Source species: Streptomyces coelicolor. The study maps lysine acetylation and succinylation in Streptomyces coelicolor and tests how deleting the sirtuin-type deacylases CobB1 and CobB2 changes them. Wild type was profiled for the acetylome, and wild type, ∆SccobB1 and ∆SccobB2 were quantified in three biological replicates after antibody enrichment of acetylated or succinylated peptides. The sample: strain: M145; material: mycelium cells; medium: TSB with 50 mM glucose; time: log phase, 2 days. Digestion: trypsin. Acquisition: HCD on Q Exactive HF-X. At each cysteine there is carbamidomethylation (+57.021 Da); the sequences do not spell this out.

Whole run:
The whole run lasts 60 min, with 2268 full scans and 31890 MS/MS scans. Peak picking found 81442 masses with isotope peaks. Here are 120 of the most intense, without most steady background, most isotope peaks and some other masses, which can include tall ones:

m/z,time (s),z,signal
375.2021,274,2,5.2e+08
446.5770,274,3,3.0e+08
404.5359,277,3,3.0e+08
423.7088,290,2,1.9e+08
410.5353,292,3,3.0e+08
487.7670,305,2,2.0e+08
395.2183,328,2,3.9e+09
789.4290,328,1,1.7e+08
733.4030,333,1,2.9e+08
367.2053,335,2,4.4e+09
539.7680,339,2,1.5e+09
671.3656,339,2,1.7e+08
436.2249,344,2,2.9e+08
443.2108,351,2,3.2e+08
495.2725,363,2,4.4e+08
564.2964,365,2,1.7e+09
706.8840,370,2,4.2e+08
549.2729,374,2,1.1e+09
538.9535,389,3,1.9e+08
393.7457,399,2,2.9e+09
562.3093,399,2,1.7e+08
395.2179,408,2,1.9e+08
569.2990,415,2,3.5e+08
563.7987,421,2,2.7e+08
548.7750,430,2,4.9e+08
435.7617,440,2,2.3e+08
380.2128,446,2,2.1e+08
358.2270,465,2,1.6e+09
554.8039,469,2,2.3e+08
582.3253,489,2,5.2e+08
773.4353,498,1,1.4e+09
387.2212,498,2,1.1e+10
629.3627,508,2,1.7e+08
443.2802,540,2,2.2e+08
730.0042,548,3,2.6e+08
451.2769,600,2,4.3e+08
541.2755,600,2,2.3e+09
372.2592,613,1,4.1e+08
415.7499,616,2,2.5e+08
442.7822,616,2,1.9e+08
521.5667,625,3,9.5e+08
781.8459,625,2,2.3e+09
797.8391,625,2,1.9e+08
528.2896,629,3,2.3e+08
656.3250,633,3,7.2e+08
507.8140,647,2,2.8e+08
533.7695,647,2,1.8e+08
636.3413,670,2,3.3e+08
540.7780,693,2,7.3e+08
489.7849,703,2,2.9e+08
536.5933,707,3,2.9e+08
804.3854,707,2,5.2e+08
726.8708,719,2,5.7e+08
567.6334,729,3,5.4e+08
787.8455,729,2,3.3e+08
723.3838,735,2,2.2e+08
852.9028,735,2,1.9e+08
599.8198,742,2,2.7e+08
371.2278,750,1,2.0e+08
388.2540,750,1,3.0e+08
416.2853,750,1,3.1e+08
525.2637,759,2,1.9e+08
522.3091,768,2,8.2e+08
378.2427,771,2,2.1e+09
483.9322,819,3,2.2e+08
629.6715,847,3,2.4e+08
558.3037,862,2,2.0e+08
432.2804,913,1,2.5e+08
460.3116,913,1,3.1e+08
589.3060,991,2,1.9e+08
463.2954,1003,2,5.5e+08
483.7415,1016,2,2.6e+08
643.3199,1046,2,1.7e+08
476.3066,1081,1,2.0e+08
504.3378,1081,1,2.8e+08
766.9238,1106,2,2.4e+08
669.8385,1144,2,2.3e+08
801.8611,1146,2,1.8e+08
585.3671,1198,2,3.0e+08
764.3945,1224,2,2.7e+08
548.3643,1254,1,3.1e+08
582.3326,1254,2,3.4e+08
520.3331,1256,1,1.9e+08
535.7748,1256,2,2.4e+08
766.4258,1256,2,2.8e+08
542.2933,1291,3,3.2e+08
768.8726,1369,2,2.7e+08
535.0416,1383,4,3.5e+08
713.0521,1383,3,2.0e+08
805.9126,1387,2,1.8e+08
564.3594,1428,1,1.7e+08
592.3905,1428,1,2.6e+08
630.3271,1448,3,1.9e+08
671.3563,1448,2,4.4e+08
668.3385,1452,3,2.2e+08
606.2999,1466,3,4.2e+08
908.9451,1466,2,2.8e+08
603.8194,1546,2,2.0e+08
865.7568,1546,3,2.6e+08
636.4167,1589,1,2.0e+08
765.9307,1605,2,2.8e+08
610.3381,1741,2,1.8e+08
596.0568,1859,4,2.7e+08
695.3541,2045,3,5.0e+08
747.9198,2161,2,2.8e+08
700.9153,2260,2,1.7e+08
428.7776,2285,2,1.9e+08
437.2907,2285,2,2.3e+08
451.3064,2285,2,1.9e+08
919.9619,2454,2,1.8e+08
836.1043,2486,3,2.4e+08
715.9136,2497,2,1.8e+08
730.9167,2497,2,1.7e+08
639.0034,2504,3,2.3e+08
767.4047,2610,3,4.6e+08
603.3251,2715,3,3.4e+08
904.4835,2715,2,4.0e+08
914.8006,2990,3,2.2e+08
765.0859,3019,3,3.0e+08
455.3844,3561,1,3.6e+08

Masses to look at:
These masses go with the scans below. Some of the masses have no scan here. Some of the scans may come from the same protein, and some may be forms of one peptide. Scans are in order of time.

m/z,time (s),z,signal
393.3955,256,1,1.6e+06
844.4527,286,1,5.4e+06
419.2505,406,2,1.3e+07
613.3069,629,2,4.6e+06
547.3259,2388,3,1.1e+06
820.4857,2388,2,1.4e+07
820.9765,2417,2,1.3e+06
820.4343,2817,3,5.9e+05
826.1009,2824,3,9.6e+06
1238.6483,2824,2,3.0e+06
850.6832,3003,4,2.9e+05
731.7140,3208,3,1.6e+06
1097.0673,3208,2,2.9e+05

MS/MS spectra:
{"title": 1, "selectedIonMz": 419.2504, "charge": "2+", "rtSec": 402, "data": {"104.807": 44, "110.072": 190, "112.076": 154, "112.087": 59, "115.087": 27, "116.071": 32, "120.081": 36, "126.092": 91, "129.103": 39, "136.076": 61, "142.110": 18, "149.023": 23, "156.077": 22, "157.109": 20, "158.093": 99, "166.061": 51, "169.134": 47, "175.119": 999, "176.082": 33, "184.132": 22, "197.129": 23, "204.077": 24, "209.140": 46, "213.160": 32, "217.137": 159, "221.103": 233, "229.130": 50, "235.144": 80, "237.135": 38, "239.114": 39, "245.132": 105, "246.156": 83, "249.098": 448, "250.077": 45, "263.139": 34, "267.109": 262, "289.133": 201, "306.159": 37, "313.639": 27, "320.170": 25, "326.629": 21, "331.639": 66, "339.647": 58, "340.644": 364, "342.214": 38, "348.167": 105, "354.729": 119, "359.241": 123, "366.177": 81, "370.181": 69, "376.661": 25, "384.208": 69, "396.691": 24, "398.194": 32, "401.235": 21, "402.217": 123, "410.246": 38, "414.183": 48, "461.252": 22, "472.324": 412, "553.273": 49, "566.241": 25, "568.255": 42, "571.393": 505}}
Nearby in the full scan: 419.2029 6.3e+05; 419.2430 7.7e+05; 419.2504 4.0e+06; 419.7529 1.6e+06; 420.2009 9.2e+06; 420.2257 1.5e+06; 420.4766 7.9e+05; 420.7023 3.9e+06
Peaks accounted for: 110.07 (Imm-H); 112.09 (Imm-R-NH3); 157.11 (y1-H2O); 158.09 (y1-NH3); 175.12 (y1); 209.14 (HV-CO internal); 213.16 (VL internal); 229.13 (y2-NH3); 237.14 (HV internal); 239.11 (a2); 246.16 (y2); 249.10 (b2-H2O); 267.11 (b2); 342.21 (y3-NH3); 348.17 (b3-H2O); 354.73 (y6^2); 359.24 (y3); 366.18 (b3); 410.25 (parent-H2O^2); 461.25 (b4-H2O); 472.32 (y4); 571.39 (y5)
Possible sequences:
- EHVLLAR (99%)
From: Elongation factor Tu-1 (tuf1, P40174) (or a close relative)

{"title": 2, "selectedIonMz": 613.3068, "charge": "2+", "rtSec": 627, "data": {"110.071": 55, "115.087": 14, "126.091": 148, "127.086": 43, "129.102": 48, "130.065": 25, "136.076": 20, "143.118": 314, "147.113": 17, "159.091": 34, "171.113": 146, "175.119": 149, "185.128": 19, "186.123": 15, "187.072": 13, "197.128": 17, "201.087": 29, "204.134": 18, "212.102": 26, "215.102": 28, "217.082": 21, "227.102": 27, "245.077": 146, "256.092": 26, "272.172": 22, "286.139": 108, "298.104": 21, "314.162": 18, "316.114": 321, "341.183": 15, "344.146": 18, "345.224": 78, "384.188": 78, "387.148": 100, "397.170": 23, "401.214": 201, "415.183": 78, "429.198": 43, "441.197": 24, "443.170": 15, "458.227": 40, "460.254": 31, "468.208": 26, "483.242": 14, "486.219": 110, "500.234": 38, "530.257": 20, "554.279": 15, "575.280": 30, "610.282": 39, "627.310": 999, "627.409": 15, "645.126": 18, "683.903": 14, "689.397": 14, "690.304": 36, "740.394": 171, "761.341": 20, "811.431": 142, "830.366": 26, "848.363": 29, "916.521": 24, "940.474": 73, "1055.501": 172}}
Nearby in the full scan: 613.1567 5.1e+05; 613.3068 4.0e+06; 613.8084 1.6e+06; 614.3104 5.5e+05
Peaks accounted for: 143.12 (a2); 171.11 (b2); 175.12 (y1); 185.13 (AI internal); 201.09 (EA internal); 215.10 (VD internal); 217.08 (DE-CO internal); 227.10 (PE internal); 245.08 (DE internal); 286.14 (b3); 298.10 (DEA-H2O internal); 314.16 (y5^2); 316.11 (DEA internal); 344.15 (VDE internal); 384.19 (y3-NH3); 397.17 (b4-H2O); 401.21 (y3); 415.18 (b4); 429.20 (DEAI internal); 458.23 (a5); 468.21 (b5-H2O); 486.22 (b5); 530.26 (y4); 610.28 (y5-NH3); 627.31 (y5); 740.39 (y6); 811.43 (y7); 940.47 (y8); 1055.50 (y9)
Possible sequences:
- AVDEAIPEPER (99%)
From: Elongation factor Tu-1 (tuf1, P40174)

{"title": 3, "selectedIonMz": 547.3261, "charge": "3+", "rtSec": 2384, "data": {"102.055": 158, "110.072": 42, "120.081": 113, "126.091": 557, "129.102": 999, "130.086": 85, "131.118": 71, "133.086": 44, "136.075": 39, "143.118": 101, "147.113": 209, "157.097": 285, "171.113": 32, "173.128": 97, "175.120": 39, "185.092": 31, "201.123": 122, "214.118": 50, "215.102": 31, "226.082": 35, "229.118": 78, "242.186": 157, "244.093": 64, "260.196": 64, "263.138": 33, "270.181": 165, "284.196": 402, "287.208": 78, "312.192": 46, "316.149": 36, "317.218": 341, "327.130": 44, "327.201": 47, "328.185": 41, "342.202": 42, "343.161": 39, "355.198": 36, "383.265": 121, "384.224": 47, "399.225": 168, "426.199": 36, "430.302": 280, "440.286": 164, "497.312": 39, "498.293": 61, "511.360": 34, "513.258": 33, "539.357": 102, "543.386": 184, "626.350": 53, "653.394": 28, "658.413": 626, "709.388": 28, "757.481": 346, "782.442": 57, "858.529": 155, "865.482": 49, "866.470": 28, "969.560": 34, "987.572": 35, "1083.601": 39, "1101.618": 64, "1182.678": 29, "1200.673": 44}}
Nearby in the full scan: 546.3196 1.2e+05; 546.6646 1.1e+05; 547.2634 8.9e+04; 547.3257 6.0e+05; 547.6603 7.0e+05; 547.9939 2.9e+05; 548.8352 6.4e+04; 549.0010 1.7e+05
Peaks accounted for: 102.06 (Imm-E); 126.09 (Imm-K(ac)-NH3); 129.10 (a2); 130.09 (y1-NH3); 143.12 (Imm-K(ac)); 147.11 (y1); 157.10 (b2); 171.11 (IG internal); 173.13 (TV-CO internal); 201.12 (TV internal); 214.12 (VN internal); 215.10 (VD internal); 226.08 (NE-H2O internal); 229.12 (DI internal); 242.19 (a3); 244.09 (NE internal); 260.20 (y2); 270.18 (b3); 284.20 (LK[Acetyl] internal); 316.15 (TVD internal); 317.22 (y3); 327.20 (b6^2); 328.19 (VDI internal); 342.20 (DII internal); 343.16 (VNE internal); 383.27 (VLK[Acetyl] internal); 384.22 (K[Acetyl]VN internal); 399.23 (DIIG internal); 430.30 (y4); 440.29 (b4); 497.31 (LK[Acetyl]VN internal); 511.36 (a5); 539.36 (b5); 543.39 (y5); 653.39 (b6); 658.41 (y6); 757.48 (y7); 782.44 (b7); 858.53 (y8); 865.48 (b8-H2O); 969.56 (y9-H2O); 987.57 (y9); 1083.60 (y10-H2O); 1101.62 (y10); 1182.68 (y11-H2O); 1200.67 (y11)
Possible sequences:
- GVLK[Acetyl]VNETVDIIGIK (99%)
From: Elongation factor Tu-1 (tuf1, P40174)

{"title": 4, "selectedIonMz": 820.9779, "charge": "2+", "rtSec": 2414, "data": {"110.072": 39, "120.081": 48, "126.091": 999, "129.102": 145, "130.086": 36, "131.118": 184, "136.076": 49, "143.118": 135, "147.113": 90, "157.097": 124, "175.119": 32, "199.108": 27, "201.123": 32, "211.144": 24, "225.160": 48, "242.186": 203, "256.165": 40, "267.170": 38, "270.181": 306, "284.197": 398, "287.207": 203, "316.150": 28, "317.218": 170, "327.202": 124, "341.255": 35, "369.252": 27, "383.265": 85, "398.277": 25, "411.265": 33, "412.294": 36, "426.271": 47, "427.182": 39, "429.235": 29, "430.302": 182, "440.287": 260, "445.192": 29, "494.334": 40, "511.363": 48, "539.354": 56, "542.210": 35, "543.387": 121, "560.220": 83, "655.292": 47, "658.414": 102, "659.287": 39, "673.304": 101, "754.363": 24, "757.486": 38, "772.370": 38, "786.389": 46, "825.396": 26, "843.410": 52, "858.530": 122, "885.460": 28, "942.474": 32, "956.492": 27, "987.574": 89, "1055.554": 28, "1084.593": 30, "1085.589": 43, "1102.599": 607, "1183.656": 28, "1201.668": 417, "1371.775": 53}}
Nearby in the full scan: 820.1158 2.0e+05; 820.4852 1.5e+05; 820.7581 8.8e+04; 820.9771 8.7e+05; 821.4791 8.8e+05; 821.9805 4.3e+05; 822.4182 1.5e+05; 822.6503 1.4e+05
Relative to scan 3, this peptide measures about 0.98 Da heavier. Recurring here: scan 3's y1, y3, y4, y5, y6, y7, y8 and y9. Moved by the same mass: that scan's y10 to 1102.60, y11 to 1201.67.
Peaks accounted for: 126.09 (Imm-K(ac)-NH3); 129.10 (a2); 130.09 (y1-NH3); 143.12 (Imm-K(ac)); 147.11 (y1); 157.10 (b2); 201.12 (TV internal); 242.19 (a3); 270.18 (b3); 284.20 (LK[Acetyl] internal); 316.15 (TVD internal); 317.22 (y3); 383.27 (VLK[Acetyl] internal); 412.29 (y4-H2O); 429.24 (TVDI internal); 430.30 (y4); 440.29 (b4); 445.19 (VN[Deamidated]ET internal); 511.36 (a5); 539.35 (b5); 543.39 (y5); 658.41 (y6); 757.49 (y7); 858.53 (y8); 987.57 (y9); 1084.59 (y10-H2O); 1102.60 (y10); 1183.66 (y11-H2O); 1201.67 (y11); 1371.78 (y12)
Possible sequences:
- GVLK[Acetyl]VN[Deamidated]ETVDIIGIK (90%)
From: Elongation factor Tu-1 (tuf1, P40174)

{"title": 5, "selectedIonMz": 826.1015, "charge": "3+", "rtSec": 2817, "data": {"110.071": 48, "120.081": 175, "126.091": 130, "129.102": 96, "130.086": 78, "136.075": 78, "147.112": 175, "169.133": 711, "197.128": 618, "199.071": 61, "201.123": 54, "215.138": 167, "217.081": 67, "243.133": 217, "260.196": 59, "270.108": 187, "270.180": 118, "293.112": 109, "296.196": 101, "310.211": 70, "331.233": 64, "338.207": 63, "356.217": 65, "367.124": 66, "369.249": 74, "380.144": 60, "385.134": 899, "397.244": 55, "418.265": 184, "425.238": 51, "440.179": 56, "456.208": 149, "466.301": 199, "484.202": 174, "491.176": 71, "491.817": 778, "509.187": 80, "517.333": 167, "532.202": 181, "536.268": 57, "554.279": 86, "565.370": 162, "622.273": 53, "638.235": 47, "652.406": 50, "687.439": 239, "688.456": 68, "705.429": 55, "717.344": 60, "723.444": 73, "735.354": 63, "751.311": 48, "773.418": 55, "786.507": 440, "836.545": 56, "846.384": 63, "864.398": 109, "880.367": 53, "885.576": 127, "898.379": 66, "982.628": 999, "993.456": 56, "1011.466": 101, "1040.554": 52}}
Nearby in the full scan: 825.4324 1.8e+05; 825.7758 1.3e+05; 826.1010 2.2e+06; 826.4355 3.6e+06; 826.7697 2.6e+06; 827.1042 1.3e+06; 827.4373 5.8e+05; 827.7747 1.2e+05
Peaks accounted for: 120.08 (Imm-F); 126.09 (Imm-K(ac)-NH3); 129.10 (y1-H2O); 130.09 (y1-NH3); 136.08 (Imm-Y); 147.11 (y1); 169.13 (VP-CO internal); 197.13 (VP internal); 199.07 (SE-H2O internal); 201.12 (y4-NH3^2); 215.14 (a2); 217.08 (SE internal); 243.13 (b2); 260.20 (y2); 270.11 (PGD internal); 270.18 (VK[Acetyl] internal); 293.11 (EY internal); 296.20 (VPV internal); 331.23 (y3); 338.21 (b3-H2O); 356.22 (b3); 369.25 (VVK[Acetyl] internal); 380.14 (SEY internal); 385.13 (PGDD internal); 418.27 (y4); 425.24 (b4-H2O); 440.18 (YEF internal); 466.30 (PVVK[Acetyl] internal); 484.20 (PGDDV internal); 491.82 (y9^2); 509.19 (SEYE internal); 517.33 (y5); 554.28 (b5-H2O); 565.37 (PVVK[Acetyl]V internal); 652.41 (PVVK[Acetyl]VS internal); 687.44 (y6); 717.34 (b6-H2O); 735.35 (b6); 786.51 (y7); 846.38 (b7-H2O); 864.40 (b7); 885.58 (y8); 982.63 (y9); 993.46 (b8-H2O); 1011.47 (b8)
Possible sequences:
- ELLSEYEFPGDDVPVVK[Acetyl]VSALK (99%)
From: Elongation factor Tu-1 (tuf1, P40174)

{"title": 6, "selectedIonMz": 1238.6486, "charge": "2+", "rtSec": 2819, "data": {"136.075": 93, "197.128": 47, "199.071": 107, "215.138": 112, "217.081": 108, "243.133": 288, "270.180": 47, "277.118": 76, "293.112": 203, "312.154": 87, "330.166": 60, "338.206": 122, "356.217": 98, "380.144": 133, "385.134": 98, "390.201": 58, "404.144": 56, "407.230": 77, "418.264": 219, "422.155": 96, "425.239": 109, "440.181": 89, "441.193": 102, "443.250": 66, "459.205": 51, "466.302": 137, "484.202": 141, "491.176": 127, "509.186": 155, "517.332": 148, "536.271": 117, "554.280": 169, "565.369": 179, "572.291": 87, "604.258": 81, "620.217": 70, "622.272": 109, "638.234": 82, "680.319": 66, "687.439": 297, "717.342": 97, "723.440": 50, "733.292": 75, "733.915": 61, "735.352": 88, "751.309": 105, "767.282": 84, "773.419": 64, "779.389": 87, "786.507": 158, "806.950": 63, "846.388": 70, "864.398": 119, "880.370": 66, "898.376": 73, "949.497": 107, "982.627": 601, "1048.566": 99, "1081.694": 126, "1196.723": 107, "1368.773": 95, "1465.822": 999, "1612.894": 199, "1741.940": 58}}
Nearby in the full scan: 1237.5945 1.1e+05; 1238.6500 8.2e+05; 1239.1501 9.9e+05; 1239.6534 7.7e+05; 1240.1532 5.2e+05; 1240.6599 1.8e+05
Same neutral mass as scan 5, at another charge and at about the same time. The peaks in common include that scan's b3, b6, b7, y4, y5, y6, y7 and y9.
Peaks accounted for: 136.08 (Imm-Y); 197.13 (VP internal); 199.07 (SE-H2O internal); 215.14 (a2); 217.08 (SE internal); 243.13 (b2); 270.18 (VK[Acetyl] internal); 277.12 (EF internal); 293.11 (EY internal); 312.15 (DVP internal); 330.17 (LSE internal); 338.21 (b3-H2O); 356.22 (b3); 380.14 (SEY internal); 385.13 (PGDD internal); 404.14 (EYE-H2O internal); 418.26 (y4); 422.16 (EYE internal); 425.24 (b4-H2O); 440.18 (YEF internal); 443.25 (b4); 466.30 (PVVK[Acetyl] internal); 484.20 (PGDDV internal); 509.19 (SEYE internal); 517.33 (y5); 554.28 (b5-H2O); 565.37 (PVVK[Acetyl]V internal); 572.29 (b5); 687.44 (y6); 717.34 (b6-H2O); 735.35 (b6); 786.51 (y7); 806.95 (y15^2); 846.39 (b7-H2O); 864.40 (b7); 982.63 (y9); 1081.69 (y10); 1196.72 (y11); 1368.77 (y13); 1465.82 (y14); 1612.89 (y15); 1741.94 (y16)
Possible sequences:
- ELLSEYEFPGDDVPVVK[Acetyl]VSALK (99%)
From: Elongation factor Tu-1 (tuf1, P40174)

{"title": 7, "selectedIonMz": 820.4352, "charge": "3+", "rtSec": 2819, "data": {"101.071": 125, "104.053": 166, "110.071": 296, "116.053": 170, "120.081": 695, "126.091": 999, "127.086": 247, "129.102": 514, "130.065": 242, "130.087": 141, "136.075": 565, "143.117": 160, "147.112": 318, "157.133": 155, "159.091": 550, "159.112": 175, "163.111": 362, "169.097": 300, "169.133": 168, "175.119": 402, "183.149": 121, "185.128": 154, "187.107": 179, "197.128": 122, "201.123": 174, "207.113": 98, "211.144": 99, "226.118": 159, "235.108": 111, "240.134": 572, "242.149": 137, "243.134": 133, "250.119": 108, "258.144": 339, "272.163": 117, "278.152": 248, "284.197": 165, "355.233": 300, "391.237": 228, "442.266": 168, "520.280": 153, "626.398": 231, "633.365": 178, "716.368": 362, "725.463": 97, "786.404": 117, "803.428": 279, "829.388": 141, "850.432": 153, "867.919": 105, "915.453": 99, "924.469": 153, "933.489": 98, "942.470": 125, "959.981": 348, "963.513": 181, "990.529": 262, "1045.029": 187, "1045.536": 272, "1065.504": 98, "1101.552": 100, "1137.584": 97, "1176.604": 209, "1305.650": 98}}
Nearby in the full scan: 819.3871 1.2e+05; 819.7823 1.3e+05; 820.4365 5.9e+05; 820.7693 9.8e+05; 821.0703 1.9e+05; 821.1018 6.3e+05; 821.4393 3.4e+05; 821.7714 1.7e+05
Peaks accounted for: 104.05 (Imm-M); 126.09 (Imm-K(ac)-NH3); 129.10 (y1-H2O); 130.09 (y1-NH3); 143.12 (Imm-K(ac)); 147.11 (y1); 159.09 (Imm-W); 159.11 (a2); 169.10 (b2-H2O); 187.11 (b2); 240.13 (b3-H2O); 258.14 (b3); 278.15 (y2); 355.23 (ALK[Acetyl] internal); 391.24 (y3); 442.27 (SALK[Acetyl] internal); 520.28 (y4); 633.37 (y5); 725.46 (b7); 867.92 (y15^2); 915.45 (y16-H2O^2); 924.47 (y16^2); 959.98 (y17^2); 990.53 (y9); 1045.03 (y18^2); 1045.54 (y18^2 iso1); 1176.60 (y10); 1305.65 (y11)
Possible sequences:
- VSALK[Acetyl]ALEGDKEWGNSVLELMK (99%)
From: Elongation factor Tu-1 (tuf1, P40174)

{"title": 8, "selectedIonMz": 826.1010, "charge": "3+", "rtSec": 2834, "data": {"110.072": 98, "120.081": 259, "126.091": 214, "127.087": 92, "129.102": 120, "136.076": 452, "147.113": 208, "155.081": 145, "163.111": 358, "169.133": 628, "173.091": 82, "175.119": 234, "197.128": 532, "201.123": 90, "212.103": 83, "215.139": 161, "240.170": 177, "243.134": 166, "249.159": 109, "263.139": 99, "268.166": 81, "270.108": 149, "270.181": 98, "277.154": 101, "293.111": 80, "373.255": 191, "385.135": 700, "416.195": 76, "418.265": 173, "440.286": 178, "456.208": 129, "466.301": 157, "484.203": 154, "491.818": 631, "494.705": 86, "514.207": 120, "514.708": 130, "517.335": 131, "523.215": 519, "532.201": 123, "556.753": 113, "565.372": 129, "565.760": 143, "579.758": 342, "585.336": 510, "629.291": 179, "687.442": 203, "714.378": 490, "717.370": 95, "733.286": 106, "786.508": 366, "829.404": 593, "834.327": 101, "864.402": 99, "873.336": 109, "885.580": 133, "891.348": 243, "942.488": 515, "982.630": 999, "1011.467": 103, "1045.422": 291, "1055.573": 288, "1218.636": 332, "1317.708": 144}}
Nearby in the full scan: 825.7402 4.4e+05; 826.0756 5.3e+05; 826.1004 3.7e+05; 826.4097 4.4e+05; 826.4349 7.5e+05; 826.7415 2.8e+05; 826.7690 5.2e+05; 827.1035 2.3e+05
Same neutral mass as scan 6, at another charge and at about the same time. The peaks in common include that scan's b2, b7, y4, y5, y6, y7 and y9.
Peaks accounted for: 120.08 (Imm-F); 126.09 (Imm-K(ac)-NH3); 129.10 (y1-H2O); 136.08 (Imm-Y); 147.11 (y1); 201.12 (y4-NH3^2); 215.14 (a2); 243.13 (b2); 270.11 (PGD internal); 385.14 (PGDD internal); 418.27 (y4); 466.30 (PVVK[Acetyl] internal); 484.20 (PGDDV internal); 491.82 (y9^2); 517.34 (y5); 565.37 (PVVK[Acetyl]V internal); 687.44 (y6); 786.51 (y7); 864.40 (b7); 885.58 (y8); 982.63 (y9); 1011.47 (b8)
Possible sequences:
- ELLSEYEFPGDDVPVVK[Acetyl]VSALK (90%)
From: Elongation factor Tu-1 (tuf1, P40174)

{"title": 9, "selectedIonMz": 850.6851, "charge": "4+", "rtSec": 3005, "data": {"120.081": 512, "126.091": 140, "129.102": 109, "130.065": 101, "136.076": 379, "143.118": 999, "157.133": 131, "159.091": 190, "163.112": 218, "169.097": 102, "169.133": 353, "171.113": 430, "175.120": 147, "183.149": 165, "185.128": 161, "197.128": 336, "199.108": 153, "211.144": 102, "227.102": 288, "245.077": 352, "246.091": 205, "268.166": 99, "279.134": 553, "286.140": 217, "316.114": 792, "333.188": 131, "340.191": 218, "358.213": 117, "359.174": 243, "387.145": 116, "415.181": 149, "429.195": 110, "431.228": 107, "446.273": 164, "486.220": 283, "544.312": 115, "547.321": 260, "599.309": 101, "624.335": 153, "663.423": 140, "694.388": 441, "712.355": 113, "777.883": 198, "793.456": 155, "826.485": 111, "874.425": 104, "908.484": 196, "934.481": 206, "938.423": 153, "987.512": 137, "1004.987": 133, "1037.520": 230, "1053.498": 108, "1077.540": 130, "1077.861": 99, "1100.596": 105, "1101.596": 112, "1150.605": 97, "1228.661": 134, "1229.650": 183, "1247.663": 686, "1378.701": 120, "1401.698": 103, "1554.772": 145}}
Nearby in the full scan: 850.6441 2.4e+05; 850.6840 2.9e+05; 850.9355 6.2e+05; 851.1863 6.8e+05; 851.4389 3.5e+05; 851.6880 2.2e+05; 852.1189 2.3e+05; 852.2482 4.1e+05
Relative to scan 2, this peptide measures about 2174.11 Da heavier. Shared peaks include scan 2's b2, b3, b4, b5 and y1.
Peaks accounted for: 120.08 (Imm-F); 143.12 (a2); 157.13 (AI-CO internal); 171.11 (b2); 175.12 (y1); 183.15 (IP-CO internal); 185.13 (AI internal); 199.11 (PE-CO internal); 211.14 (IP internal); 227.10 (PE internal); 245.08 (DE internal); 286.14 (b3); 316.11 (DEA internal); 333.19 (y3); 358.21 (PFL internal); 415.18 (b4); 429.20 (DEAI internal); 446.27 (y4); 486.22 (b5); 547.32 (y5); 599.31 (b6); 624.34 (y11^2); 694.39 (y6); 793.46 (y7); 908.48 (y8); 934.48 (y24^3); 1037.52 (y9); 1150.61 (y10); 1229.65 (y11-H2O); 1247.66 (y11); 1378.70 (y12)
Possible sequences:
- AVDEAIPEPERDVDKPFLMPIEDVFTITGR (99%)
From: Elongation factor Tu-1 (tuf1, P40174)

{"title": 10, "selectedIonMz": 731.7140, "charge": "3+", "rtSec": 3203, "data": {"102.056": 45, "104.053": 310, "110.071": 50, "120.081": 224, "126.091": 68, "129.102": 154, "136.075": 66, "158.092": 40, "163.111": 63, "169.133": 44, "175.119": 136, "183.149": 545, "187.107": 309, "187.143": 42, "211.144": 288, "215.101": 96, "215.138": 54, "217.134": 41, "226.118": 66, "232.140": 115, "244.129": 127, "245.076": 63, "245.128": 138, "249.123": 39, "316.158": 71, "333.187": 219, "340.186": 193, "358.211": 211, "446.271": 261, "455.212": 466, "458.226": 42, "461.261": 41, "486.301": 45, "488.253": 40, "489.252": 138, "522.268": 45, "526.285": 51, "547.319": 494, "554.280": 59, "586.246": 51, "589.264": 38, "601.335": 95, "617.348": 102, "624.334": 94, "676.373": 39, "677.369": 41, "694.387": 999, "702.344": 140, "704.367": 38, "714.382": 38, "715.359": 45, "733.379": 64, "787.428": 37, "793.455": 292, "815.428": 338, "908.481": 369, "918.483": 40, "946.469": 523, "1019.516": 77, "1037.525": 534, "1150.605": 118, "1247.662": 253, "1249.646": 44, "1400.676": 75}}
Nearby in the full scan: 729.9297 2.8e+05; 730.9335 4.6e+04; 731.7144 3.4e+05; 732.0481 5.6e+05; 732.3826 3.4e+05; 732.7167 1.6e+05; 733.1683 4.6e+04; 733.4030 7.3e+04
Compared with scan 9, the neutral mass is about 1206.59 Da lighter. Recurring here: that scan's y5, y6, y7, y8, y9, y10, y11 and y11^2.
Peaks accounted for: 102.06 (Imm-E); 104.05 (Imm-M); 120.08 (Imm-F); 158.09 (y1-NH3); 175.12 (y1); 183.15 (PI-CO internal); 187.11 (a2); 187.14 (TI-CO internal); 211.14 (PI internal); 215.10 (b2); 215.14 (TI internal); 217.13 (PF-CO internal); 232.14 (y2); 244.13 (DK internal); 245.08 (ED internal); 245.13 (PF internal); 249.12 (FT internal); 316.16 (y3-NH3); 333.19 (y3); 340.19 (PIE internal); 358.21 (PFL internal); 446.27 (y4); 455.21 (PIED internal); 458.23 (b4); 488.25 (DKPF internal); 489.25 (PFLM internal); 522.27 (b9^2); 547.32 (y5); 554.28 (PIEDV internal); 624.33 (y11^2); 676.37 (y6-H2O); 694.39 (y6); 702.34 (b6); 793.46 (y7); 815.43 (b7); 908.48 (y8); 946.47 (b8); 1019.52 (y9-H2O); 1037.53 (y9); 1150.61 (y10); 1247.66 (y11); 1400.68 (b12)
Possible sequences:
- DVDKPFLMPIEDVFTITGR (99%)
From: Elongation factor Tu-1 (tuf1, P40174)

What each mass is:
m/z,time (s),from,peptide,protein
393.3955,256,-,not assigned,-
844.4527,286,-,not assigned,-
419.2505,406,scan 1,EHVLLAR,tuf1 (or a close relative)
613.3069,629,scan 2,AVDEAIPEPER,tuf1
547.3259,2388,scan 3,GVLK[Acetyl]VNETVDIIGIK,tuf1
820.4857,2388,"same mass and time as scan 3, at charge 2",GVLK[Acetyl]VNETVDIIGIK,tuf1
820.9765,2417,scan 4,GVLK[Acetyl]VN[Deamidated]ETVDIIGIK,tuf1
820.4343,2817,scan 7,VSALK[Acetyl]ALEGDKEWGNSVLELMK,tuf1
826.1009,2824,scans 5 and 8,ELLSEYEFPGDDVPVVK[Acetyl]VSALK,tuf1
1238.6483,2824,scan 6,ELLSEYEFPGDDVPVVK[Acetyl]VSALK,tuf1
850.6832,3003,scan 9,AVDEAIPEPERDVDKPFLMPIEDVFTITGR,tuf1
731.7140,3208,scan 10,DVDKPFLMPIEDVFTITGR,tuf1
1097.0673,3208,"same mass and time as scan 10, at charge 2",DVDKPFLMPIEDVFTITGR,tuf1

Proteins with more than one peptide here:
- Scans 1, 2, 3, 4, 5, 6, 7, 8, 9 and 10: 7 peptides of Elongation factor Tu-1 (tuf1, P40174). These scans cover residues 120-126, 158-226 and 237-251 of its 397 residues. 1 of the peptides could also come from a close relative.